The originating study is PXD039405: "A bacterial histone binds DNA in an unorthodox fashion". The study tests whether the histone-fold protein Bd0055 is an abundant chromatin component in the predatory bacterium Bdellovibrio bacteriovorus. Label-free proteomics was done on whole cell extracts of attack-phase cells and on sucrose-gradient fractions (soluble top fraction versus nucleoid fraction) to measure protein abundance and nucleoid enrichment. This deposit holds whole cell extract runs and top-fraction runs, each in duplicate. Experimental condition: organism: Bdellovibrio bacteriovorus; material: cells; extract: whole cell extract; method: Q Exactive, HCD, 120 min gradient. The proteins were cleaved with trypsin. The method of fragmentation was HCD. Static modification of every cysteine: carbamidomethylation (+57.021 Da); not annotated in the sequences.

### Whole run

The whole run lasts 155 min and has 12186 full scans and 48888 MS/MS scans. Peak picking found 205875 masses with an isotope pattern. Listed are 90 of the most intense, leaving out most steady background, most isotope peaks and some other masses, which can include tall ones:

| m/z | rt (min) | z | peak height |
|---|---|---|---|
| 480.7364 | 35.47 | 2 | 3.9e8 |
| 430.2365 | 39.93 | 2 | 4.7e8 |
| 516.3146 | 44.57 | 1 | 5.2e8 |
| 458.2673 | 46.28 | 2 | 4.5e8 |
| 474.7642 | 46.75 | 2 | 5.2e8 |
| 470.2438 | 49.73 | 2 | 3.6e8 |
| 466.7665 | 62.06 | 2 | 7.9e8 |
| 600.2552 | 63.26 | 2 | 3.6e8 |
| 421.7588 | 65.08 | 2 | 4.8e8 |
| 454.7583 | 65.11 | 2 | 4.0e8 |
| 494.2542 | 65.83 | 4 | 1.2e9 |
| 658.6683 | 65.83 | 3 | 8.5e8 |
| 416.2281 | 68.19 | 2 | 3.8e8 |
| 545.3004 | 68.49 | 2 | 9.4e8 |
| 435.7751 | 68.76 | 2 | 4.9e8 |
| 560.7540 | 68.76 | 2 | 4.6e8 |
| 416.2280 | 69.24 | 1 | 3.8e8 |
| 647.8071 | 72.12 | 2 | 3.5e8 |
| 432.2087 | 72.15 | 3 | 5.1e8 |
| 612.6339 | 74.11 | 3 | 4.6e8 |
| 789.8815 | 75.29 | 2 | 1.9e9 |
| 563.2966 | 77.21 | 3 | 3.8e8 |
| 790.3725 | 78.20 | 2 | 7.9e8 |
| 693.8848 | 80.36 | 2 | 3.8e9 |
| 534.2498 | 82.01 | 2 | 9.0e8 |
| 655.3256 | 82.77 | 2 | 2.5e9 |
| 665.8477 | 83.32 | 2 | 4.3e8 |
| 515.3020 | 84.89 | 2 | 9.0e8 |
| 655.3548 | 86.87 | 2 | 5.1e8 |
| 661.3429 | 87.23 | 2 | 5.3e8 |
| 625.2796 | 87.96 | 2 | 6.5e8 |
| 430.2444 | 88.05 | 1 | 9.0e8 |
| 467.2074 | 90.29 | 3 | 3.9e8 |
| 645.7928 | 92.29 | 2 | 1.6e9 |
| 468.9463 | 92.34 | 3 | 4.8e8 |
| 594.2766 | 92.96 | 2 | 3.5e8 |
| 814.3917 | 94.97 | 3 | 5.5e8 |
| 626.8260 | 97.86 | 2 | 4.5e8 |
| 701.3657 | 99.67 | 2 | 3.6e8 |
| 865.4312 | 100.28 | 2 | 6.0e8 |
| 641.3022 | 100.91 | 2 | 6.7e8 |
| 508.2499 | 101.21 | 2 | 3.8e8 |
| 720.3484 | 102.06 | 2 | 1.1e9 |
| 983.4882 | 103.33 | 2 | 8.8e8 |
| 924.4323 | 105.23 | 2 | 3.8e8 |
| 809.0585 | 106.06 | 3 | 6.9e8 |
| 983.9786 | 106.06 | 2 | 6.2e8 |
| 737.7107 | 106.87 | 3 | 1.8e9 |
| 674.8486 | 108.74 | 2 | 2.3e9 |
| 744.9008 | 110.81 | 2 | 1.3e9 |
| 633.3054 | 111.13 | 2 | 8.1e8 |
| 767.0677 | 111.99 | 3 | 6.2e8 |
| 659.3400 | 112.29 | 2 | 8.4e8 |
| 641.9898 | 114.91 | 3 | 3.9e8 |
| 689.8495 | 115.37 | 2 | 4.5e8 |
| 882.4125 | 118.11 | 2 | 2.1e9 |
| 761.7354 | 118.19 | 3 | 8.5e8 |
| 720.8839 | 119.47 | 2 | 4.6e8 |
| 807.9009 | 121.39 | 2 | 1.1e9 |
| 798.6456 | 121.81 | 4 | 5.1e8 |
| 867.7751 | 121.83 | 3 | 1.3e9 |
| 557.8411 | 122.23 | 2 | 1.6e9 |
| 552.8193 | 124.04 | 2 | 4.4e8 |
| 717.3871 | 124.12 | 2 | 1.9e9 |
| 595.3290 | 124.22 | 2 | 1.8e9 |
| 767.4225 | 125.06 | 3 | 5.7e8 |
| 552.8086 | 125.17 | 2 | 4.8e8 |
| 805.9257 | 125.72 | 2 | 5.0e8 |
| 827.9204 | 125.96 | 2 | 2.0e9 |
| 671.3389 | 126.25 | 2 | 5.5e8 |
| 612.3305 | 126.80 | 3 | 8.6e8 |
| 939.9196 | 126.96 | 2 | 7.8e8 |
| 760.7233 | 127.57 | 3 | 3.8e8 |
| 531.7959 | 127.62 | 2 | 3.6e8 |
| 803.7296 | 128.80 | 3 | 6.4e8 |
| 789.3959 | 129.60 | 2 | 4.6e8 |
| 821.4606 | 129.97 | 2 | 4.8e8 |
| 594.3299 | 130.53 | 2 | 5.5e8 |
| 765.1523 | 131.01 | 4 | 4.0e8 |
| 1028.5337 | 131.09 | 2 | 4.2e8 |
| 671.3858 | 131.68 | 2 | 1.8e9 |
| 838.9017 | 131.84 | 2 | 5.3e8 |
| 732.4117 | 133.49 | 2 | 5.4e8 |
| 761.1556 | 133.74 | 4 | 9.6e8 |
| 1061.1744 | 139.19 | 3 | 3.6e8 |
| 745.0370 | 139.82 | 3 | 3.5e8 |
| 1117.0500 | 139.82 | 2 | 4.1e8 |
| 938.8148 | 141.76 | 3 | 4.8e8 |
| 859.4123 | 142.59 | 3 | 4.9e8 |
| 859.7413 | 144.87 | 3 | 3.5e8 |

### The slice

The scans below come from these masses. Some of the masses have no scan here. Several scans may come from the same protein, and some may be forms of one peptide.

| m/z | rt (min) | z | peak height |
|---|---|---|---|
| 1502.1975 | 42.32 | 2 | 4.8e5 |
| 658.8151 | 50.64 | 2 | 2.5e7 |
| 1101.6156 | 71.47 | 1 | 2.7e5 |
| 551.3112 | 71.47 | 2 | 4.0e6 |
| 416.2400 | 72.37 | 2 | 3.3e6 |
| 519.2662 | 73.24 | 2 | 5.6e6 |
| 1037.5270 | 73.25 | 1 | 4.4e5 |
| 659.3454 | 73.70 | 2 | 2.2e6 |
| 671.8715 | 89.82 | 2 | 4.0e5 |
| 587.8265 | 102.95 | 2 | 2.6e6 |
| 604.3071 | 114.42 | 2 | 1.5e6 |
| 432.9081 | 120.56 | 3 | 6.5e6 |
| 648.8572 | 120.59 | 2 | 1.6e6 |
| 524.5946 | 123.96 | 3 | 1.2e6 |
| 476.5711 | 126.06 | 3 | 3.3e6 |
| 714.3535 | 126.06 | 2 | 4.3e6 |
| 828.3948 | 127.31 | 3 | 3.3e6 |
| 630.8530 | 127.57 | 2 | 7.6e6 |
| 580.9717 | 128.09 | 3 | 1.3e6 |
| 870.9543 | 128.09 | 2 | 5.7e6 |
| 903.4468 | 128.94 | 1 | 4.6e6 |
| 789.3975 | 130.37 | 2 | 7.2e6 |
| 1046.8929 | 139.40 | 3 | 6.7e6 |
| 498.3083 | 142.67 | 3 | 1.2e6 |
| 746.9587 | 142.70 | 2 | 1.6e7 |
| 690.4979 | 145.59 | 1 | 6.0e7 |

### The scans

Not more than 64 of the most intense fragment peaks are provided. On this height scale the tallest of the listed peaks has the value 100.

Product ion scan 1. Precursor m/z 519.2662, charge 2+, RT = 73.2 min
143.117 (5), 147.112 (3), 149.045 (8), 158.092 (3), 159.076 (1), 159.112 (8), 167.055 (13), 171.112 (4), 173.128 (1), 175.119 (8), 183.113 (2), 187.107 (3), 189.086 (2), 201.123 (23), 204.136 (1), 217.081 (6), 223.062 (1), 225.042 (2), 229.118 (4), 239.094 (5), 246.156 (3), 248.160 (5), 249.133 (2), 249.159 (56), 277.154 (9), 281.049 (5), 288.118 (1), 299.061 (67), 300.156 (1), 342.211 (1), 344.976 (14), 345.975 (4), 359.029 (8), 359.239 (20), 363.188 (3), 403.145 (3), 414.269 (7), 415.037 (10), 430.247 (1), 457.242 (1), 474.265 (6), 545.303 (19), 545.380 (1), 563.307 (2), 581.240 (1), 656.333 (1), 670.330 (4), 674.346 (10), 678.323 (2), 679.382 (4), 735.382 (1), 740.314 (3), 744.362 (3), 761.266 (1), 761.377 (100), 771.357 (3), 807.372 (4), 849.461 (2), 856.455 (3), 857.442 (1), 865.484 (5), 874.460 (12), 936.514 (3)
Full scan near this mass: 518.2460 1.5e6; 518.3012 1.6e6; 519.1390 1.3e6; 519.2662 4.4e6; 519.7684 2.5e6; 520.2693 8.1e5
Candidate sequences: {"YLSEADLAR": "very strong, 99%"}
From: TPM domain-containing protein (Bd1209, Q6MNN5)
Assigned peaks:
143.117 5 ?
147.112 3 ?
149.045 8 ?
158.092 3 y1-NH3
159.076 1 ?
159.112 8 ?
167.055 13 ?
171.112 4 ?
173.128 1 internal LS-CO
175.119 8 y1
183.113 2 internal LS-H2O
187.107 3 ?
189.086 2 internal SE-CO
201.123 23 internal LS
204.136 1 ?
217.081 6 internal SE
223.062 1 ?
225.042 2 ?
229.118 4 internal DL
239.094 5 ?
246.156 3 y2
248.160 5 ?
249.133 2 ?
249.159 56 a2
277.154 9 b2
281.049 5 ?
288.118 1 internal SEA
299.061 67 ?
300.156 1 internal ADL
342.211 1 y3-NH3
344.976 14 ?
345.975 4 ?
359.029 8 ?
359.239 20 y3
363.188 3 ?
403.145 3 internal SEAD
414.269 7 ?
415.037 10 ?
430.247 1 ?
457.242 1 y4-NH3
474.265 6 y4
545.303 19 y5
545.380 1 ?
563.307 2 ?
581.240 1 ?
656.333 1 y6-H2O
670.330 4 ?
674.346 10 y6
678.323 2 ?
679.382 4 ?
735.382 1 ?
740.314 3 ?
744.362 3 ?
761.266 1 ?
761.377 100 y7
771.357 3 ?
807.372 4 ?
849.461 2 ?
856.455 3 y8-H2O
857.442 1 y8-NH3
865.484 5 ?
874.460 12 y8
936.514 3 ?

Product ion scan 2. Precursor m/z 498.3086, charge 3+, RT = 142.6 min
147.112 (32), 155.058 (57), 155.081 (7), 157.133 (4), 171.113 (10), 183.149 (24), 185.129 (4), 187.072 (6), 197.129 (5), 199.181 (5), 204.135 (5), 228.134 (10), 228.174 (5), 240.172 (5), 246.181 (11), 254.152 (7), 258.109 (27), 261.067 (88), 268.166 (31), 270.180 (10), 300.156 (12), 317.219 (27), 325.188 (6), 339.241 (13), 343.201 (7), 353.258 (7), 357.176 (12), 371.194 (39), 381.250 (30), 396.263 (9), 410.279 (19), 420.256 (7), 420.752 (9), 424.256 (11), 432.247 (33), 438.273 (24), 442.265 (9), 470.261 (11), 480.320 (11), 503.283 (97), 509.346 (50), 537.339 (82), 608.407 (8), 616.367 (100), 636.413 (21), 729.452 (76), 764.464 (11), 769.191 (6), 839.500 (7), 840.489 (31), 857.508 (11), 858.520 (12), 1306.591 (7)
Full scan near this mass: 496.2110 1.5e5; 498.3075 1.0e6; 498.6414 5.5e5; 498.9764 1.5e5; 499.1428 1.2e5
Candidate sequences: {"VGPLGLVQLLADAVK": "very strong, 99%"}
From: NADH-quinone oxidoreductase subunit H (nuoH, Q6MGN3)
Assigned peaks:
147.112 32 y1
155.058 57 ?
155.081 7 internal GP
157.133 4 internal LA-CO
171.113 10 internal LG
183.149 24 ?
185.129 4 internal LA
187.072 6 internal AD
197.129 5 ?
199.181 5 ?
204.135 5 ?
228.134 10 internal VQ
228.174 5 ?
240.172 5 ?
246.181 11 y2
254.152 7 b3
258.109 27 internal ADA
261.067 88 ?
268.166 31 internal GPL
270.180 10 internal GLV
300.156 12 internal LAD
317.219 27 y3
325.188 6 internal GPLG
339.241 13 ?
343.201 7 ?
353.258 7 ?
357.176 12 internal ADAV
371.194 39 internal LADA
381.250 30 internal PLGL
396.263 9 a5
410.279 19 ?
420.256 7 y8-H2O²⁺
420.752 9 ?
424.256 11 b5
432.247 33 y4
438.273 24 ?
442.265 9 ?
470.261 11 ?
480.320 11 internal PLGLV
503.283 97 y5
509.346 50 a6
537.339 82 b6
608.407 8 ?
616.367 100 y6
636.413 21 b7
729.452 76 y7
764.464 11 b8
769.191 6 ?
839.500 7 y8-H2O
840.489 31 y8-NH3
857.508 11 y8
858.520 12 ?
1306.591 7 ?

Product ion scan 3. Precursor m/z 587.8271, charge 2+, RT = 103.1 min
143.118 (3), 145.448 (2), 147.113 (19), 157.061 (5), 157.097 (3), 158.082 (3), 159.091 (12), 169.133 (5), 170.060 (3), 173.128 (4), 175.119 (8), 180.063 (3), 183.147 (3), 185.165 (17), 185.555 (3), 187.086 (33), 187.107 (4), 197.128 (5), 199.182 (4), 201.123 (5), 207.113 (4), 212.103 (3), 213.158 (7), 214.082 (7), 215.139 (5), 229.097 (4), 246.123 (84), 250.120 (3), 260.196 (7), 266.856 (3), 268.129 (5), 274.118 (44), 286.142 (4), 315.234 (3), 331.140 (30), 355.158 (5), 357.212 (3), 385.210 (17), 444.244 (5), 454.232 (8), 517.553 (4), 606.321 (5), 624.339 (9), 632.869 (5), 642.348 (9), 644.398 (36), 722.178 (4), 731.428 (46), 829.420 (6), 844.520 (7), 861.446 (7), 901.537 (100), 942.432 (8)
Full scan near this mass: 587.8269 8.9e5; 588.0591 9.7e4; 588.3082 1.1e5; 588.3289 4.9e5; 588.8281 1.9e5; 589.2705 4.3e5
Candidate sequences: {"SWGLSPSTVIK": "very strong, 99%"}
From: Ribonuclease H (rnhA, Q6MIM3)
Assigned peaks:
143.118 3 ?
145.448 2 ?
147.113 19 y1
157.061 5 ?
157.097 3 ?
158.082 3 ?
159.091 12 immonium W
169.133 5 ?
170.060 3 ?
173.128 4 internal LS-CO
175.119 8 ?
180.063 3 ?
183.147 3 ?
185.165 17 internal VI-CO
185.555 3 ?
187.086 33 ?
187.107 4 ?
197.128 5 ?
199.182 4 ?
201.123 5 internal LS
207.113 4 ?
212.103 3 ?
213.158 7 internal VI
214.082 7 ?
215.139 5 ?
229.097 4 ?
246.123 84 a2
250.120 3 ?
260.196 7 y2
266.856 3 ?
268.129 5 ?
274.118 44 b2
286.142 4 ?
315.234 3 ?
331.140 30 b3
355.158 5 ?
357.212 3 y7-H2O²⁺
385.210 17 internal LSPS
444.244 5 ?
454.232 8 ?
517.553 4 ?
606.321 5 ?
624.339 9 ?
632.869 5 ?
642.348 9 ?
644.398 36 y6
722.178 4 ?
731.428 46 y7
829.420 6 ?
844.520 7 y8
861.446 7 ?
901.537 100 y9
942.432 8 ?

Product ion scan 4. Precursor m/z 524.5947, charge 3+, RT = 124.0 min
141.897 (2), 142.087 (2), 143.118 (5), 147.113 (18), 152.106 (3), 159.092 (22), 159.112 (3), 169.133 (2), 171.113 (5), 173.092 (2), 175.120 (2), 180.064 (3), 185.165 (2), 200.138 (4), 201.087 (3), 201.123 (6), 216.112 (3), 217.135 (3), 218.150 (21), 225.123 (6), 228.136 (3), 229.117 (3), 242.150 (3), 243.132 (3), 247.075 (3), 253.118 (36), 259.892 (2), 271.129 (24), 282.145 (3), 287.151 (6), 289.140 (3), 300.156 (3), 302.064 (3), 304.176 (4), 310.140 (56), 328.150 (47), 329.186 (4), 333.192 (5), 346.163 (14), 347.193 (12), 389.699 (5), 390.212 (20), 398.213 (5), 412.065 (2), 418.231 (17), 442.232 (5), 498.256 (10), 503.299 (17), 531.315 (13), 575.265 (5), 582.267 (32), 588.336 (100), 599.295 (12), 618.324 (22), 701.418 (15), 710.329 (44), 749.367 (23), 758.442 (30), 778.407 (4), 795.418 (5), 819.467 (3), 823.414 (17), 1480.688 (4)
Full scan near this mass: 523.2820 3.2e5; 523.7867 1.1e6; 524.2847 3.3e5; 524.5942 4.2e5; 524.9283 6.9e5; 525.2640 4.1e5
Candidate sequences: {"FRYDQLMDLGWK": "very strong, 99%"}
From: NADH-quinone oxidoreductase subunit H (nuoH, Q6MGN3)
Assigned peaks:
141.897 2 ?
142.087 2 ?
143.118 5 ?
147.113 18 y1
152.106 3 ?
159.092 22 immonium W
159.112 3 ?
169.133 2 ?
171.113 5 ?
173.092 2 ?
175.120 2 ?
180.064 3 ?
185.165 2 ?
200.138 4 ?
201.087 3 ?
201.123 6 ?
216.112 3 ?
217.135 3 ?
218.150 21 ?
225.123 6 ?
228.136 3 ?
229.117 3 ?
242.150 3 ?
243.132 3 ?
247.075 3 ?
253.118 36 ?
259.892 2 ?
271.129 24 ?
282.145 3 ?
287.151 6 b2-NH3
289.140 3 ?
300.156 3 ?
302.064 3 ?
304.176 4 b2
310.140 56 ?
328.150 47 ?
329.186 4 ?
333.192 5 y2
346.163 14 ?
347.193 12 ?
389.699 5 ?
390.212 20 y3
398.213 5 ?
412.065 2 ?
418.231 17 ?
442.232 5 ?
498.256 10 ?
503.299 17 y4
531.315 13 ?
575.265 5 ?
582.267 32 b4
588.336 100 ?
599.295 12 ?
618.324 22 y5
701.418 15 ?
710.329 44 b5
749.367 23 y6
758.442 30 ?
778.407 4 ?
795.418 5 a6
819.467 3 ?
823.414 17 b6
1480.688 4 ?

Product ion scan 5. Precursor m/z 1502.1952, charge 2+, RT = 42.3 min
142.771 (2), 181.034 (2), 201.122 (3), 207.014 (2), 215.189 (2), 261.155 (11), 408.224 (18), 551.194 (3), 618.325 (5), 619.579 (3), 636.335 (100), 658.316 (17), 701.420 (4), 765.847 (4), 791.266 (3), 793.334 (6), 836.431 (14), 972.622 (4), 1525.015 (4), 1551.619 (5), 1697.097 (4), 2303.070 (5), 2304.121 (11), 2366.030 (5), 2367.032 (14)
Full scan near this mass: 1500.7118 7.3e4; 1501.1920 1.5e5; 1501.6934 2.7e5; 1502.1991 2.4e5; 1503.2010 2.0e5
Candidate sequences: no confident match

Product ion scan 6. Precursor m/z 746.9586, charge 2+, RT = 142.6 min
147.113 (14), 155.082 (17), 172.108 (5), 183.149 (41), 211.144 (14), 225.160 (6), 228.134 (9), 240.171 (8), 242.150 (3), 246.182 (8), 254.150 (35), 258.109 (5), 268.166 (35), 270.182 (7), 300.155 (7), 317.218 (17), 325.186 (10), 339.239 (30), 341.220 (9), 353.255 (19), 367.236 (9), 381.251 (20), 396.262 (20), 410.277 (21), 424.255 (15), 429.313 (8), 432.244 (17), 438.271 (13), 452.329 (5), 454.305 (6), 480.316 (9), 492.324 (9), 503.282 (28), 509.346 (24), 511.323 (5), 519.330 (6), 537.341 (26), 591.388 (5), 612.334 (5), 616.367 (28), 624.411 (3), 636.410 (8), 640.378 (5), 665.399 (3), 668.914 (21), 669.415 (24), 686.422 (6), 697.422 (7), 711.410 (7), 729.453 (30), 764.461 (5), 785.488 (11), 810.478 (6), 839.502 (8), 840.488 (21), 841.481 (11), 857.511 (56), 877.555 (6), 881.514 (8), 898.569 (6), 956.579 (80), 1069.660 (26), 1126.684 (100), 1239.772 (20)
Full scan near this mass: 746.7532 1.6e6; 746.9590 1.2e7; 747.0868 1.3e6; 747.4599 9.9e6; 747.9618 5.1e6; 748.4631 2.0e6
Same neutral mass as scan 2, at another charge and at about the same time. Recurring here: that scan's y1, y2, y3, y4, y5, y6, y7 and y8.
Candidate sequences: {"VGPLGLVQLLADAVK": "very strong, 99%"}
From: NADH-quinone oxidoreductase subunit H (nuoH, Q6MGN3)
Assigned peaks:
147.113 14 y1
155.082 17 internal GP
172.108 5 ?
183.149 41 internal PL-CO
211.144 14 internal PL
225.160 6 ?
228.134 9 internal VQ
240.171 8 ?
242.150 3 internal QL
246.182 8 y2
254.150 35 b3
258.109 5 internal ADA
268.166 35 internal GPL
270.182 7 internal GLV
300.155 7 internal LAD
317.218 17 y3
325.186 10 internal GPLG
339.239 30 a4
341.220 9 internal LVQ
353.255 19 ?
367.236 9 b4
381.251 20 internal PLGL
396.262 20 a5
410.277 21 ?
424.255 15 b5
429.313 8 ?
432.244 17 y4
438.271 13 ?
452.329 5 ?
454.305 6 internal LVQL
480.316 9 internal PLGLV
492.324 9 ?
503.282 28 y5
509.346 24 a6
511.323 5 ?
519.330 6 b6-H2O
537.341 26 b6
591.388 5 ?
612.334 5 ?
616.367 28 y6
624.411 3 ?
636.410 8 b7
640.378 5 ?
665.399 3 ?
668.914 21 y13²⁺
669.415 24 y13²⁺ iso1
686.422 6 ?
697.422 7 y14²⁺
711.410 7 ?
729.453 30 y7
764.461 5 b8
785.488 11 ?
810.478 6 ?
839.502 8 y8-H2O
840.488 21 y8-NH3
841.481 11 ?
857.511 56 y8
877.555 6 b9
881.514 8 ?
898.569 6 ?
956.579 80 y9
1069.660 26 y10
1126.684 100 y11
1239.772 20 y12

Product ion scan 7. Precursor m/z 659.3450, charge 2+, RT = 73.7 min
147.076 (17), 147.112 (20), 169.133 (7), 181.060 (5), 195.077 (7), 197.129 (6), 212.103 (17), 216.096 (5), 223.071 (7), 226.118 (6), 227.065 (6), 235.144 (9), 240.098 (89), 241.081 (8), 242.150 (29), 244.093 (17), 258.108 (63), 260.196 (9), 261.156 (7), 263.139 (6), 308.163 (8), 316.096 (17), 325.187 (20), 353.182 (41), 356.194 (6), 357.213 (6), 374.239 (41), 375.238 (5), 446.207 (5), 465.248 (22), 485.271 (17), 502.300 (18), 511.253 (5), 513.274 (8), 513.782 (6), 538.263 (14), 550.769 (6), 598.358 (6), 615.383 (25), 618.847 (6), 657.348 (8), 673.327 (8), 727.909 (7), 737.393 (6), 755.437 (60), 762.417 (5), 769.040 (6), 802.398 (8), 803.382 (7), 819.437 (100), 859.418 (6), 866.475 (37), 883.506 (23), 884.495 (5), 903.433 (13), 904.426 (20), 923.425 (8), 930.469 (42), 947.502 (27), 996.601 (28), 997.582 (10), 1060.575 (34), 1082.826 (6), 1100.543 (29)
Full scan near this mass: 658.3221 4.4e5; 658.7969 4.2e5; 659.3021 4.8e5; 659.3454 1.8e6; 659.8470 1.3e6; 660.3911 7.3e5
Candidate sequences: {"EQLQGM[Oxidation]LQNLK": "very strong, 99%"}
From: D-alanyl-D-alanine carboxypeptidease, putative (Bd1951, Q6MLQ6)
Assigned peaks:
147.076 17 ?
147.112 20 y1
169.133 7 ?
181.060 5 ?
195.077 7 ?
197.129 6 ?
212.103 17 ?
216.096 5 ?
223.071 7 ?
226.118 6 ?
227.065 6 ?
235.144 9 ?
240.098 89 b2-H2O
241.081 8 b2-NH3
242.150 29 internal QL
244.093 17 ?
258.108 63 b2
260.196 9 y2
261.156 7 ?
263.139 6 ?
308.163 8 ?
316.096 17 ?
325.187 20 ?
353.182 41 b3-H2O
356.194 6 internal LQN
357.213 6 y3-NH3
374.239 41 y3
375.238 5 ?
446.207 5 internal LQGM[Oxidation]
465.248 22 ?
485.271 17 y4-NH3
502.300 18 y4
511.253 5 ?
513.274 8 ?
513.782 6 ?
538.263 14 b5-H2O
550.769 6 ?
598.358 6 y5-NH3
615.383 25 y5
618.847 6 ?
657.348 8 ?
673.327 8 ?
727.909 7 ?
737.393 6 ?
755.437 60 y7-CH4SO
762.417 5 y6
769.040 6 ?
802.398 8 ?
803.382 7 ?
819.437 100 y7
859.418 6 ?
866.475 37 ?
883.506 23 ?
884.495 5 ?
903.433 13 ?
904.426 20 ?
923.425 8 ?
930.469 42 y8-NH3
947.502 27 y8
996.601 28 ?
997.582 10 ?
1060.575 34 y9
1082.826 6 ?
1100.543 29 ?

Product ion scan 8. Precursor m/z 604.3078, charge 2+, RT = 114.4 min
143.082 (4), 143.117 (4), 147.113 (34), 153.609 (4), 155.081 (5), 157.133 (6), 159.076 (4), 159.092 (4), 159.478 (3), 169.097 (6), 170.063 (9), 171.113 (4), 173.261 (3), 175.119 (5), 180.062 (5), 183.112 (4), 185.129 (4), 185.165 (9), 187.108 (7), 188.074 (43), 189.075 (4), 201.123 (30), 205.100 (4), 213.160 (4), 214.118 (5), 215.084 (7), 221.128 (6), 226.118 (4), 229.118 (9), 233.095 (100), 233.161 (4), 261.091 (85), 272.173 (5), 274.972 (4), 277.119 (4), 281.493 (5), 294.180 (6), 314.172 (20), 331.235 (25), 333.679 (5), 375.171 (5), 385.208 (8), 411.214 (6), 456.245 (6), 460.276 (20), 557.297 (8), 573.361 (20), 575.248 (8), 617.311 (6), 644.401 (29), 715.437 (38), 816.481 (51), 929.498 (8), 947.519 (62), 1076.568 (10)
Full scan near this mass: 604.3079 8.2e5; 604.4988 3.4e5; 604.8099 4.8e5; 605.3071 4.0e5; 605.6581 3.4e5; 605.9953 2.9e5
Candidate sequences: {"MEMTAALEALK": "very strong, 99%"}
From: Ribonuclease H (rnhA, Q6MIM3)
Assigned peaks:
143.082 4 internal AA
143.117 4 ?
147.113 34 y1
153.609 4 ?
155.081 5 ?
157.133 6 internal AL-CO
159.076 4 ?
159.092 4 ?
159.478 3 ?
169.097 6 ?
170.063 9 ?
171.113 4 ?
173.261 3 ?
175.119 5 ?
180.062 5 ?
183.112 4 ?
185.129 4 internal AL
185.165 9 ?
187.108 7 ?
188.074 43 ?
189.075 4 ?
201.123 30 ?
205.100 4 ?
213.160 4 ?
214.118 5 ?
215.084 7 ?
221.128 6 ?
226.118 4 ?
229.118 9 ?
233.095 100 a2
233.161 4 ?
261.091 85 b2
272.173 5 ?
274.972 4 ?
277.119 4 ?
281.493 5 ?
294.180 6 ?
314.172 20 internal ALE
331.235 25 y3
333.679 5 ?
375.171 5 internal MTAA
385.208 8 internal AALE
411.214 6 ?
456.245 6 ?
460.276 20 y4
557.297 8 ?
573.361 20 y5
575.248 8 ?
617.311 6 ?
644.401 29 y6
715.437 38 y7
816.481 51 y8
929.498 8 ?
947.519 62 y9
1076.568 10 y10

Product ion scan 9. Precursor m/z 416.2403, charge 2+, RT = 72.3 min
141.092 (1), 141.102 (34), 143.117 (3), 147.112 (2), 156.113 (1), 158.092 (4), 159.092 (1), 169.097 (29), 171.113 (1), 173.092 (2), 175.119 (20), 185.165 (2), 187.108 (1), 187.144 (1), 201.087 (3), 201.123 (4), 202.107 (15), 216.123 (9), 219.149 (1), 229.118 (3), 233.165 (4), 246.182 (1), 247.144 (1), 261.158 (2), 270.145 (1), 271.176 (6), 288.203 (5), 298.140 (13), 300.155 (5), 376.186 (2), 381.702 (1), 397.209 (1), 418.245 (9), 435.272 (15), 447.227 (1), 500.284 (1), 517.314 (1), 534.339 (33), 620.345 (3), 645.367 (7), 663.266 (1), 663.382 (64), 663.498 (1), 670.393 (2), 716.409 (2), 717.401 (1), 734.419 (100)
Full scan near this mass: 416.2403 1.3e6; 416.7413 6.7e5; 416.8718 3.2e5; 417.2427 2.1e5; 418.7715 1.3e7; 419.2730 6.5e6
Candidate sequences: {"PAEVFLR": "strong, 90%"}
From: Putative sun protein (sun, Q6MNX6)
Assigned peaks:
141.092 1 ?
141.102 34 a2
143.117 3 ?
147.112 2 ?
156.113 1 ?
158.092 4 y1-NH3
159.092 1 ?
169.097 29 b2
171.113 1 ?
173.092 2 internal AE-CO
175.119 20 y1
185.165 2 ?
187.108 1 ?
187.144 1 ?
201.087 3 internal AE
201.123 4 internal EV-CO
202.107 15 ?
216.123 9 ?
219.149 1 internal VF-CO
229.118 3 internal EV
233.165 4 internal FL-CO
246.182 1 ?
247.144 1 internal VF
261.158 2 internal FL
270.145 1 a3
271.176 6 y2-NH3
288.203 5 y2
298.140 13 b3
300.155 5 internal AEV
376.186 2 internal EVF
381.702 1 ?
397.209 1 b4
418.245 9 y3-NH3
435.272 15 y3
447.227 1 internal AEVF
500.284 1 ?
517.314 1 y4-NH3
534.339 33 y4
620.345 3 ?
645.367 7 y5-H2O
663.266 1 ?
663.382 64 y5
663.498 1 ?
670.393 2 ?
716.409 2 y6-H2O
717.401 1 ?
734.419 100 y6

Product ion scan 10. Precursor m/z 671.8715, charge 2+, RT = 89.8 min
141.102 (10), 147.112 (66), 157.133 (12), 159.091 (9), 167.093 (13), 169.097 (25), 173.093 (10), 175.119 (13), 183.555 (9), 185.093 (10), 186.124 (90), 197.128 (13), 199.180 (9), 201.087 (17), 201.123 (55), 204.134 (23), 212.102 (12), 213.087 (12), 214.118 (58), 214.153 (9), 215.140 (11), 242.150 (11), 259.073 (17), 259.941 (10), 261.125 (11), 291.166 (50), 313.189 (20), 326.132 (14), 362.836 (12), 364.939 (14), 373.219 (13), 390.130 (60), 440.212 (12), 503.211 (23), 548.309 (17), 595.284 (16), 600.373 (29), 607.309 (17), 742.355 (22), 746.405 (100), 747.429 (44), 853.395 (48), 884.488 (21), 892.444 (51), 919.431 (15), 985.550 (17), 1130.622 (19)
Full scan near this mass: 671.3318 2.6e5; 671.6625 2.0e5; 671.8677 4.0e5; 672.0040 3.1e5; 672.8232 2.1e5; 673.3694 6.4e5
Candidate sequences: {"DLQTHFPVISGK at M+1": "strong, 90%"}
From: TPM domain-containing protein (Bd1209, Q6MNN5)
Assigned peaks:
141.102 10 ?
147.112 66 y1
157.133 12 ?
159.091 9 ?
167.093 13 ?
169.097 25 ?
173.093 10 ?
175.119 13 ?
183.555 9 ?
185.093 10 ?
186.124 90 y2-H2O
197.128 13 ?
199.180 9 ?
201.087 17 ?
201.123 55 a2
204.134 23 y2
212.102 12 ?
213.087 12 ?
214.118 58 ?
214.153 9 ?
215.140 11 ?
242.150 11 ?
259.073 17 ?
259.941 10 ?
261.125 11 ?
291.166 50 y3
313.189 20 ?
326.132 14 ?
362.836 12 ?
364.939 14 ?
373.219 13 ?
390.130 60 ?
440.212 12 b4-H2O
503.211 23 ?
548.309 17 y10-H2O²⁺
595.284 16 b5
600.373 29 y6
607.309 17 ?
742.355 22 b6
746.405 100 ?
747.429 44 y7
853.395 48 ?
884.488 21 y8
892.444 51 ?
919.431 15 ?
985.550 17 y9
1130.622 19 ?

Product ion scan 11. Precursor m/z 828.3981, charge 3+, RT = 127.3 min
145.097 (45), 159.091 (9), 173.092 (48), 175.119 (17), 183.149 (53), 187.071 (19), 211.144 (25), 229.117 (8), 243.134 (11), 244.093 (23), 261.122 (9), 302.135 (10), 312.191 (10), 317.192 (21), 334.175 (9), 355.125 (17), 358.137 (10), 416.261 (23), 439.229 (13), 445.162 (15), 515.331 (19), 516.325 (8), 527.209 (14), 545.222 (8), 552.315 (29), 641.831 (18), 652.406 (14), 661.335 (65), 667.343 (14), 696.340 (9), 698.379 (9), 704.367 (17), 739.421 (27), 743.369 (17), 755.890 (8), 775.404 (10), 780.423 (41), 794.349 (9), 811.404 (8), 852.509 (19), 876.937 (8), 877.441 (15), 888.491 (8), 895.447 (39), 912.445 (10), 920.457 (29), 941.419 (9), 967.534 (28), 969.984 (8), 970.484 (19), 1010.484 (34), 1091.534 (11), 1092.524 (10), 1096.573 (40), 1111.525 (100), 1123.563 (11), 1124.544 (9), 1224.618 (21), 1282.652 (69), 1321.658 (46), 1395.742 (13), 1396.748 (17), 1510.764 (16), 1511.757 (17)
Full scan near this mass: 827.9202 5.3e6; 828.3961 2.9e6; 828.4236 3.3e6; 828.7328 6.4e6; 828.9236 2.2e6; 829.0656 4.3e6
Candidate sequences: {"TAEGGEVSNQDIWEDLSHVVAAR": "very strong, 99%"}
From: Ribonuclease H (rnhA, Q6MIM3)
Assigned peaks:
145.097 45 a2
159.091 9 immonium W
173.092 48 b2
175.119 17 y1
183.149 53 ?
187.071 19 ?
211.144 25 ?
229.117 8 ?
243.134 11 ?
244.093 23 internal EGG
261.122 9 ?
302.135 10 b3
312.191 10 ?
317.192 21 y3
334.175 9 ?
355.125 17 ?
358.137 10 internal NQD
416.261 23 y4
439.229 13 ?
445.162 15 ?
515.331 19 y5
516.325 8 ?
527.209 14 b6-H2O
545.222 8 b6
552.315 29 ?
641.831 18 y11²⁺
652.406 14 ?
661.335 65 ?
667.343 14 ?
696.340 9 ?
698.379 9 y12²⁺
704.367 17 ?
739.421 27 y7
743.369 17 ?
755.890 8 y13²⁺
775.404 10 ?
780.423 41 ?
794.349 9 ?
811.404 8 y14-NH3²⁺
852.509 19 y8
876.937 8 y15²⁺
877.441 15 y15²⁺ iso1
888.491 8 ?
895.447 39 ?
912.445 10 ?
920.457 29 y16²⁺
941.419 9 ?
967.534 28 y9
969.984 8 y17²⁺
970.484 19 ?
1010.484 34 ?
1091.534 11 y20²⁺
1092.524 10 ?
1096.573 40 y10
1111.525 100 ?
1123.563 11 ?
1124.544 9 ?
1224.618 21 ?
1282.652 69 y11
1321.658 46 ?
1395.742 13 y12
1396.748 17 y12 iso1
1510.764 16 y13
1511.757 17 y13 iso1
Further peaks fit a co-eluting peptide: LGYPITDDLDIYTR (2+), giving b3 334.175, y3 439.229, y4 552.315, y5 667.343, y6 780.423, y7 895.447, y8 1010.484, y9 1111.525, y10 1224.618, y11 1321.658

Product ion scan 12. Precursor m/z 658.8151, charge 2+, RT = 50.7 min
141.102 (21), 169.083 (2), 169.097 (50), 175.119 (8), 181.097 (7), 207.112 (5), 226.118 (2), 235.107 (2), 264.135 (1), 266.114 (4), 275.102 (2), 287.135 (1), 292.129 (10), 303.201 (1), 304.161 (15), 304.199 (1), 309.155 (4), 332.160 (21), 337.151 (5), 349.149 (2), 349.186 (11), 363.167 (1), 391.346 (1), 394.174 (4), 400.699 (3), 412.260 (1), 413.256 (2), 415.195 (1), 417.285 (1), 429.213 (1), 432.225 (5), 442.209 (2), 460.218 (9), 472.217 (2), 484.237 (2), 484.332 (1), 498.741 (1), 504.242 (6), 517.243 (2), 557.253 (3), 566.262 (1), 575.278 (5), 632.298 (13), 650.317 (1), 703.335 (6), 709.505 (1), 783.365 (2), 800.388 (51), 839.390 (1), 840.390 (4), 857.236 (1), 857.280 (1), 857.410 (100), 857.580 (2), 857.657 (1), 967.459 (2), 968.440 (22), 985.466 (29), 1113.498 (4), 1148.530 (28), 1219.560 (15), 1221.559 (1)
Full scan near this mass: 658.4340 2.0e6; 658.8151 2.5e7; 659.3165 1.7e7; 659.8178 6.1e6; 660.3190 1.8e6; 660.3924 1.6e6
Candidate sequences: not identified

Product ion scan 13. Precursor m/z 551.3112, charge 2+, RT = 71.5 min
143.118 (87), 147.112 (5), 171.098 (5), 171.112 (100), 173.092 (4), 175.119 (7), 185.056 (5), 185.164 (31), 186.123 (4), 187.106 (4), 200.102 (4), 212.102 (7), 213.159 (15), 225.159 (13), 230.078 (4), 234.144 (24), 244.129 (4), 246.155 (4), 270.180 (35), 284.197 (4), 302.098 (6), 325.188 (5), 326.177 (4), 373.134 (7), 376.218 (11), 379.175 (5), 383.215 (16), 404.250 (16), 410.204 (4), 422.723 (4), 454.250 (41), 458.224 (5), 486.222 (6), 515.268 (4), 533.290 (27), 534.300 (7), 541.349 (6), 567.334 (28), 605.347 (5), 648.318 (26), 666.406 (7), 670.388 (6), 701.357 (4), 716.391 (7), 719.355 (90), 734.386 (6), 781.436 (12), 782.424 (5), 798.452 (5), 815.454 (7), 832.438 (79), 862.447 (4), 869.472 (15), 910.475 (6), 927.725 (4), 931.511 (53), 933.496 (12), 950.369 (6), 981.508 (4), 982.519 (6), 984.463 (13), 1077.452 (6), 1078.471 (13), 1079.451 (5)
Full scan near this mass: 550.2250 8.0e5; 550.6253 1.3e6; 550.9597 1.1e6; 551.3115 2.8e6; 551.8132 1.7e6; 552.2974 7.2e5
Candidate sequences: {"AVVLADEGISK": "very strong, 99%"}
From: TPM domain-containing protein (Bd1209, Q6MNN5)
Assigned peaks:
143.118 87 a2
147.112 5 y1
171.098 5 ?
171.112 100 b2
173.092 4 ?
175.119 7 ?
185.056 5 ?
185.164 31 internal VL-CO
186.123 4 ?
187.106 4 ?
200.102 4 ?
212.102 7 ?
213.159 15 internal VL
225.159 13 ?
230.078 4 ?
234.144 24 y2
244.129 4 ?
246.155 4 ?
270.180 35 b3
284.197 4 internal VLA
302.098 6 internal DEG
325.188 5 ?
326.177 4 ?
373.134 7 internal ADEG
376.218 11 ?
379.175 5 ?
383.215 16 ?
404.250 16 y4
410.204 4 ?
422.723 4 ?
454.250 41 ?
458.224 5 ?
486.222 6 ?
515.268 4 ?
533.290 27 y5
534.300 7 ?
541.349 6 ?
567.334 28 ?
605.347 5 ?
648.318 26 y6
666.406 7 ?
670.388 6 ?
701.357 4 ?
716.391 7 ?
719.355 90 y7
734.386 6 ?
781.436 12 ?
782.424 5 ?
798.452 5 ?
815.454 7 ?
832.438 79 y8
862.447 4 ?
869.472 15 ?
910.475 6 ?
927.725 4 ?
931.511 53 y9
933.496 12 ?
950.369 6 ?
981.508 4 ?
982.519 6 ?
984.463 13 ?
1077.452 6 ?
1078.471 13 ?
1079.451 5 ?
Further peaks fit a co-eluting peptide: KDPNLTAEDVIAHAR (3+), giving y1 175.119, b2 244.129, y2 246.155, y3 383.215, y4 454.250, y5 567.334, y6 666.406, y8 910.475, y9 981.508, b9 984.463

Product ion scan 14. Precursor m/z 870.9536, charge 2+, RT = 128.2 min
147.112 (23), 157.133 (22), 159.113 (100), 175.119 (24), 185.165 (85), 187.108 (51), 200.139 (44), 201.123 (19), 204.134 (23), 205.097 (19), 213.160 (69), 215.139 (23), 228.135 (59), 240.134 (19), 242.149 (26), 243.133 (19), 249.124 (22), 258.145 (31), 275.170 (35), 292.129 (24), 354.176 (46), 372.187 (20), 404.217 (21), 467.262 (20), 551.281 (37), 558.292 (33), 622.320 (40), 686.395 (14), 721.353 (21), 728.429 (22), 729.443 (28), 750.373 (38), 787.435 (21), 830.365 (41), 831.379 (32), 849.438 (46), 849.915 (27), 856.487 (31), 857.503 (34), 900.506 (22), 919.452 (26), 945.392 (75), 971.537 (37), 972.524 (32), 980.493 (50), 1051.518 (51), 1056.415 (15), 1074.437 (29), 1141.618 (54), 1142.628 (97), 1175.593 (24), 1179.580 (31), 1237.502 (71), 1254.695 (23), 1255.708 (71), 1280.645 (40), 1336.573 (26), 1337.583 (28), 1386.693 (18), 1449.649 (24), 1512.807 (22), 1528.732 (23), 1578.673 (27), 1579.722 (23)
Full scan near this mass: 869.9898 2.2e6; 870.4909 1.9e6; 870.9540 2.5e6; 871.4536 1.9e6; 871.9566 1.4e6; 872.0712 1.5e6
Candidate sequences: {"VIFTTQAMVQAFEAGK": "very strong, 99%"}
From: D-alanyl-D-alanine carboxypeptidease, putative (Bd1951, Q6MLQ6)
Assigned peaks:
147.112 23 y1
157.133 22 ?
159.113 100 ?
175.119 24 ?
185.165 85 a2
187.108 51 y2-NH3
200.139 44 ?
201.123 19 ?
204.134 23 y2
205.097 19 ?
213.160 69 b2
215.139 23 ?
228.135 59 ?
240.134 19 ?
242.149 26 ?
243.133 19 ?
249.124 22 ?
258.145 31 y3-NH3
275.170 35 y3
292.129 24 ?
354.176 46 ?
372.187 20 ?
404.217 21 y4
467.262 20 ?
551.281 37 y5
558.292 33 ?
622.320 40 y6
686.395 14 ?
721.353 21 ?
728.429 22 ?
729.443 28 ?
750.373 38 y7
787.435 21 ?
830.365 41 ?
831.379 32 ?
849.438 46 y8
849.915 27 ?
856.487 31 ?
857.503 34 ?
900.506 22 ?
919.452 26 ?
945.392 75 ?
971.537 37 ?
972.524 32 ?
980.493 50 y9
1051.518 51 y10
1056.415 15 ?
1074.437 29 ?
1141.618 54 ?
1142.628 97 ?
1175.593 24 ?
1179.580 31 y11
1237.502 71 ?
1254.695 23 ?
1255.708 71 ?
1280.645 40 y12
1336.573 26 ?
1337.583 28 ?
1386.693 18 ?
1449.649 24 ?
1512.807 22 ?
1528.732 23 y14
1578.673 27 ?
1579.722 23 ?

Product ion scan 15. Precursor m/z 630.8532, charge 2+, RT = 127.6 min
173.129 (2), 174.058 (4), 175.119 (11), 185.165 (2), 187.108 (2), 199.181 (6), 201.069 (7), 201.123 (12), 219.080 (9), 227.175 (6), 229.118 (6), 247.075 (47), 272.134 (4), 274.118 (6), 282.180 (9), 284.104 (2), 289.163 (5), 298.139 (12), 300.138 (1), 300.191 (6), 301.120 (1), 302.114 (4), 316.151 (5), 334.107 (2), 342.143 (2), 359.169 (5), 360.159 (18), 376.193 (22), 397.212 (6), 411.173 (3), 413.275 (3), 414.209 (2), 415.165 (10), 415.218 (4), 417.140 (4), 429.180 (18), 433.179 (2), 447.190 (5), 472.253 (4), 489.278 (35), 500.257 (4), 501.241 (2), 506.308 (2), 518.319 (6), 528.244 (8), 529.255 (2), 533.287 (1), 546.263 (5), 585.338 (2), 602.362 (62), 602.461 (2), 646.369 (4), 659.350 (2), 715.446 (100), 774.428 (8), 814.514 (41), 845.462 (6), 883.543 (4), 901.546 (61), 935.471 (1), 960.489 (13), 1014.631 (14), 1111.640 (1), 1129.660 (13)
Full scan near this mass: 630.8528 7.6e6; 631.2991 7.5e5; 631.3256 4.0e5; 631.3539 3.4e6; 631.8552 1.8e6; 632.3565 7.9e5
Candidate sequences: {"MDLSVIILSNR": "very strong, 99%"}
From: D-alanyl-D-alanine carboxypeptidease, putative (Bd1951, Q6MLQ6)
Assigned peaks:
173.129 2 internal LS-CO
174.058 4 ?
175.119 11 y1
185.165 2 ?
187.108 2 internal SV
199.181 6 internal II-CO
201.069 7 ?
201.123 12 internal LS
219.080 9 a2
227.175 6 internal II
229.118 6 internal DL
247.075 47 b2
272.134 4 y2-NH3
274.118 6 ?
282.180 9 internal LSV-H2O
284.104 2 ?
289.163 5 y2
298.139 12 internal DLS-H2O
300.138 1 ?
300.191 6 internal LSV
301.120 1 ?
302.114 4 ?
316.151 5 internal DLS
334.107 2 ?
342.143 2 ?
359.169 5 y3-NH3
360.159 18 b3
376.193 22 y3
397.212 6 ?
411.173 3 ?
413.275 3 internal LSVI
414.209 2 ?
415.165 10 ?
415.218 4 internal DLSV
417.140 4 ?
429.180 18 b4-H2O
433.179 2 ?
447.190 5 b4
472.253 4 y4-NH3
489.278 35 y4
500.257 4 ?
501.241 2 ?
506.308 2 ?
518.319 6 ?
528.244 8 b5-H2O
529.255 2 ?
533.287 1 ?
546.263 5 b5
585.338 2 y5-NH3
602.362 62 y5
602.461 2 ?
646.369 4 ?
659.350 2 b6
715.446 100 y6
774.428 8 ?
814.514 41 y7
845.462 6 ?
883.543 4 y8-H2O
901.546 61 y8
935.471 1 ?
960.489 13 ?
1014.631 14 y9
1111.640 1 y10-H2O
1129.660 13 y10

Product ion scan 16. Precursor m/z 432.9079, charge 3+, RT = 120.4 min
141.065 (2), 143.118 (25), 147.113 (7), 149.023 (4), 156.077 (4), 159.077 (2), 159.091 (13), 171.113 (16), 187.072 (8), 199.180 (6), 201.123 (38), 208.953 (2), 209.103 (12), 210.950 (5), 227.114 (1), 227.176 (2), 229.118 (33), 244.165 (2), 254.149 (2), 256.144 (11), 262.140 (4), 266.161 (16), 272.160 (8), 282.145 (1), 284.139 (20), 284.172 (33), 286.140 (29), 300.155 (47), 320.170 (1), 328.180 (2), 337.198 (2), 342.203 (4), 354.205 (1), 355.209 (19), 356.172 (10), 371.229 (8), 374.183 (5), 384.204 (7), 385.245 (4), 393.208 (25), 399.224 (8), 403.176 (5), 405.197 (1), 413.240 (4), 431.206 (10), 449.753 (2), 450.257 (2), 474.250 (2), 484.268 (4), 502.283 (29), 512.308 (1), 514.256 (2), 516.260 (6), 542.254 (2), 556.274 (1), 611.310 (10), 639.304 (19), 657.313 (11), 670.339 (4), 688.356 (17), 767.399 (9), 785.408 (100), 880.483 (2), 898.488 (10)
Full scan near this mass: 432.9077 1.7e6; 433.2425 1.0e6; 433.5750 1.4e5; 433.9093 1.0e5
Candidate sequences: {"VADLLPWFAHK": "very strong, 99%"}
From: D-alanyl-D-alanine carboxypeptidease, putative (Bd1951, Q6MLQ6)
Assigned peaks:
141.065 2 ?
143.118 25 a2
147.113 7 y1
149.023 4 ?
156.077 4 ?
159.077 2 internal AD-CO
159.091 13 immonium W
171.113 16 b2
187.072 8 internal AD
199.180 6 internal LL-CO
201.123 38 internal DL-CO
208.953 2 ?
209.103 12 internal AH
210.950 5 ?
227.114 1 ?
227.176 2 internal LL
229.118 33 internal DL
244.165 2 ?
254.149 2 ?
256.144 11 internal PW-CO
262.140 4 ?
266.161 16 y2-H2O
272.160 8 ?
282.145 1 ?
284.139 20 internal PW
284.172 33 y2
286.140 29 b3
300.155 47 internal ADL
320.170 1 ?
328.180 2 ?
337.198 2 y3-H2O
342.203 4 internal DLL
354.205 1 ?
355.209 19 y3
356.172 10 internal FAH
371.229 8 a4
374.183 5 ?
384.204 7 ?
385.245 4 ?
393.208 25 y6²⁺
399.224 8 b4
403.176 5 ?
405.197 1 ?
413.240 4 internal ADLL
431.206 10 internal PWF
449.753 2 y7²⁺
450.257 2 y7²⁺ iso1
474.250 2 ?
484.268 4 y4-H2O
502.283 29 ?
512.308 1 b5
514.256 2 ?
516.260 6 ?
542.254 2 internal WFAH
556.274 1 ?
611.310 10 ?
639.304 19 internal PWFAH
657.313 11 ?
670.339 4 ?
688.356 17 y5
767.399 9 ?
785.408 100 y6
880.483 2 ?
898.488 10 y7

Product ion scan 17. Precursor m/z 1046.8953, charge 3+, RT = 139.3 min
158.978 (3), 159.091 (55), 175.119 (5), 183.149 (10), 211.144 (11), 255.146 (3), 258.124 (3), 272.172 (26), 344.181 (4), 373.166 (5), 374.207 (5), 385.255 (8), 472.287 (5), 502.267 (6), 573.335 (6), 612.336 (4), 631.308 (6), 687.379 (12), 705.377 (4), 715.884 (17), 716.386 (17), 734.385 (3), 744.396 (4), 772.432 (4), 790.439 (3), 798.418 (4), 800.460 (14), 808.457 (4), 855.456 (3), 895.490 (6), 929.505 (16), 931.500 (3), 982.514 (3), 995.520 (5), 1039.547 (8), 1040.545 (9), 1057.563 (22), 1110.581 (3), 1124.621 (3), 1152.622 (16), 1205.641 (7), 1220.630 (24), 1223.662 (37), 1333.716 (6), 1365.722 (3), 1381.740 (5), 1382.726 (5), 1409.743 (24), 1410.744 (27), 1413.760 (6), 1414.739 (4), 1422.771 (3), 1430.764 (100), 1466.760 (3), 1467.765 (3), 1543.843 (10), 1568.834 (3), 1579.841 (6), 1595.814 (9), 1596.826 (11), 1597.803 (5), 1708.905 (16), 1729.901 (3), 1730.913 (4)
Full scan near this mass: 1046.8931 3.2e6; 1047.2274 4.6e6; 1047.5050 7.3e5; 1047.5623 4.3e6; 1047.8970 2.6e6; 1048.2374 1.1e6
Candidate sequences: {"ITELLTHSSGLAWWLPLYQEINTSLPR": "very strong, 99%"}
From: D-alanyl-D-alanine carboxypeptidease, putative (Bd1951, Q6MLQ6)
Assigned peaks:
158.978 3 ?
159.091 55 immonium W
175.119 5 y1
183.149 10 internal LP-CO
211.144 11 internal LP
255.146 3 y2-NH3
258.124 3 internal AW
272.172 26 y2
344.181 4 b3
373.166 5 internal WW
374.207 5 internal PLY
385.255 8 y3
472.287 5 y4
502.267 6 internal PLYQ
573.335 6 y5
612.336 4 b12²⁺
631.308 6 internal PLYQE
687.379 12 y6
705.377 4 b13²⁺
715.884 17 y12²⁺
716.386 17 y12²⁺ iso1
734.385 3 ?
744.396 4 internal PLYQEI
772.432 4 y13²⁺
790.439 3 b7-H2O
798.418 4 b14²⁺
800.460 14 y7
808.457 4 b7
855.456 3 ?
895.490 6 b8
929.505 16 y8
931.500 3 ?
982.514 3 b9
995.520 5 ?
1039.547 8 b10
1040.545 9 y9-NH3
1057.563 22 y9
1110.581 3 ?
1124.621 3 ?
1152.622 16 b11
1205.641 7 b12-H2O
1220.630 24 y10
1223.662 37 b12
1333.716 6 y11
1365.722 3 ?
1381.740 5 a13
1382.726 5 ?
1409.743 24 b13
1410.744 27 b13 iso1
1413.760 6 ?
1414.739 4 ?
1422.771 3 ?
1430.764 100 y12
1466.760 3 ?
1467.765 3 ?
1543.843 10 y13
1568.834 3 ?
1579.841 6 ?
1595.814 9 b14
1596.826 11 b14 iso1
1597.803 5 ?
1708.905 16 b15
1729.901 3 ?
1730.913 4 ?

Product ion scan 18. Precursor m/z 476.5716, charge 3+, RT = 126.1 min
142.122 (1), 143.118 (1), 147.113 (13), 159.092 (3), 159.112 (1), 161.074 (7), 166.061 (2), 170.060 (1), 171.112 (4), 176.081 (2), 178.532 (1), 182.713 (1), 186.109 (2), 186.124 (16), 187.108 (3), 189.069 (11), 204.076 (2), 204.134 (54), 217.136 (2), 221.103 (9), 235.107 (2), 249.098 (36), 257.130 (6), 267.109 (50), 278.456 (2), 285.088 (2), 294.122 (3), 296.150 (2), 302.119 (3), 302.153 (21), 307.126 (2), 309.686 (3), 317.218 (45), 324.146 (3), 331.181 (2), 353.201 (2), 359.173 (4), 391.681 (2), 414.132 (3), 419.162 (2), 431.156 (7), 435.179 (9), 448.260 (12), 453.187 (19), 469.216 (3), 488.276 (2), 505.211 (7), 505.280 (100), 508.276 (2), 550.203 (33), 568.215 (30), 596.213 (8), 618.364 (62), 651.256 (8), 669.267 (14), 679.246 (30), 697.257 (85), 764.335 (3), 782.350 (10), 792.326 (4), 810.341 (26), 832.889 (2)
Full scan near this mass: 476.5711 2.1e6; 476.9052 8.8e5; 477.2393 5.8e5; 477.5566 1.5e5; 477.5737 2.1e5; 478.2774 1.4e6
Candidate sequences: {"EHWDEILGMLGK": "very strong, 99%"}
From: TPM domain-containing protein (Bd1209, Q6MNN5)
Assigned peaks:
142.122 1 ?
143.118 1 internal LG-CO
147.113 13 y1
159.092 3 immonium W
159.112 1 y3²⁺
161.074 7 internal GM-CO
166.061 2 ?
170.060 1 ?
171.112 4 internal LG
176.081 2 ?
178.532 1 ?
182.713 1 ?
186.109 2 ?
186.124 16 y2-H2O
187.108 3 y2-NH3
189.069 11 internal GM
204.076 2 ?
204.134 54 y2
217.136 2 ?
221.103 9 ?
235.107 2 ?
249.098 36 b2-H2O
257.130 6 ?
267.109 50 b2
278.456 2 ?
285.088 2 ?
294.122 3 ?
296.150 2 internal HW-CO
302.119 3 ?
302.153 21 internal LGM
307.126 2 ?
309.686 3 y6²⁺
317.218 45 y3
324.146 3 internal HW
331.181 2 ?
353.201 2 ?
359.173 4 internal GMLG
391.681 2 ?
414.132 3 ?
419.162 2 ?
431.156 7 internal WDE
435.179 9 b3-H2O
448.260 12 y4
453.187 19 b3
469.216 3 ?
488.276 2 ?
505.211 7 ?
505.280 100 y5
508.276 2 ?
550.203 33 b4-H2O
568.215 30 b4
596.213 8 ?
618.364 62 y6
651.256 8 ?
669.267 14 a5
679.246 30 b5-H2O
697.257 85 b5
764.335 3 ?
782.350 10 a6
792.326 4 b6-H2O
810.341 26 b6
832.889 2 ?

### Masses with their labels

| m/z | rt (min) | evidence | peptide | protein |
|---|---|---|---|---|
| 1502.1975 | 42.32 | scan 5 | not assigned | - |
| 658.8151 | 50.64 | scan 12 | not assigned | - |
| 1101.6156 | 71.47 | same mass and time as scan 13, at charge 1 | AVVLADEGISK | TPM domain-containing protein (Q6MNN5) |
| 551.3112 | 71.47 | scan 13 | AVVLADEGISK | TPM domain-containing protein (Q6MNN5) |
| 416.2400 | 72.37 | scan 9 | PAEVFLR | sun |
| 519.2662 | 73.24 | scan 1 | YLSEADLAR | TPM domain-containing protein (Q6MNN5) |
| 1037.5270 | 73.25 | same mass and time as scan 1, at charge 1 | YLSEADLAR | TPM domain-containing protein (Q6MNN5) |
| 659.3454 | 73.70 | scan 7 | EQLQGM[Oxidation]LQNLK | D-alanyl-D-alanine carboxypeptidease, putative (Q6MLQ6) |
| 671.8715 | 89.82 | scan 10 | DLQTHFPVISGK at M+1 | TPM domain-containing protein (Q6MNN5) |
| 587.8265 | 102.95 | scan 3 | SWGLSPSTVIK | rnhA |
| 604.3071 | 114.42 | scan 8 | MEMTAALEALK | rnhA |
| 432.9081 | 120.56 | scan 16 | VADLLPWFAHK | D-alanyl-D-alanine carboxypeptidease, putative (Q6MLQ6) |
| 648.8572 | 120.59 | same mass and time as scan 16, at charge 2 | VADLLPWFAHK | D-alanyl-D-alanine carboxypeptidease, putative (Q6MLQ6) |
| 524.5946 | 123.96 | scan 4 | FRYDQLMDLGWK | nuoH |
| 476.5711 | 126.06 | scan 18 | EHWDEILGMLGK | TPM domain-containing protein (Q6MNN5) |
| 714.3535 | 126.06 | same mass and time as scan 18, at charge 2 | EHWDEILGMLGK | TPM domain-containing protein (Q6MNN5) |
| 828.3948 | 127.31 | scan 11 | TAEGGEVSNQDIWEDLSHVVAAR | rnhA |
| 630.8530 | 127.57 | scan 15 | MDLSVIILSNR | D-alanyl-D-alanine carboxypeptidease, putative (Q6MLQ6) |
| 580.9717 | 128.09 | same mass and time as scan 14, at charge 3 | VIFTTQAMVQAFEAGK | D-alanyl-D-alanine carboxypeptidease, putative (Q6MLQ6) |
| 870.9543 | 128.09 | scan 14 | VIFTTQAMVQAFEAGK | D-alanyl-D-alanine carboxypeptidease, putative (Q6MLQ6) |
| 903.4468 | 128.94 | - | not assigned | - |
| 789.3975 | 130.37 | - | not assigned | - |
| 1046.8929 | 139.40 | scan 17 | ITELLTHSSGLAWWLPLYQEINTSLPR | D-alanyl-D-alanine carboxypeptidease, putative (Q6MLQ6) |
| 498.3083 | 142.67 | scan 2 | VGPLGLVQLLADAVK | nuoH |
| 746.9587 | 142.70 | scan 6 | VGPLGLVQLLADAVK | nuoH |
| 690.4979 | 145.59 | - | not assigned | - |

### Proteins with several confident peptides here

- Scans 1, 10, 13 and 18: 4 peptides of TPM domain-containing protein (Bd1209, Q6MNN5). These scans cover residues 7-15, 144-154, 159-170 and 191-202 of its 215 residues.
- Scans 2, 4 and 6: 2 peptides of NADH-quinone oxidoreductase subunit H (nuoH, Q6MGN3). These scans cover residues 51-65 and 352-363 of its 385 residues.
- Scans 3, 8 and 11: 3 peptides of Ribonuclease H (rnhA, Q6MIM3). These scans cover residues 64-74, 110-132 and 251-261 of its 263 residues.
- Scans 7, 14, 15, 16 and 17: 5 peptides of D-alanyl-D-alanine carboxypeptidease, putative (Bd1951, Q6MLQ6). These scans cover residues 56-71, 78-88, 92-118, 123-133 and 313-323 of its 353 residues.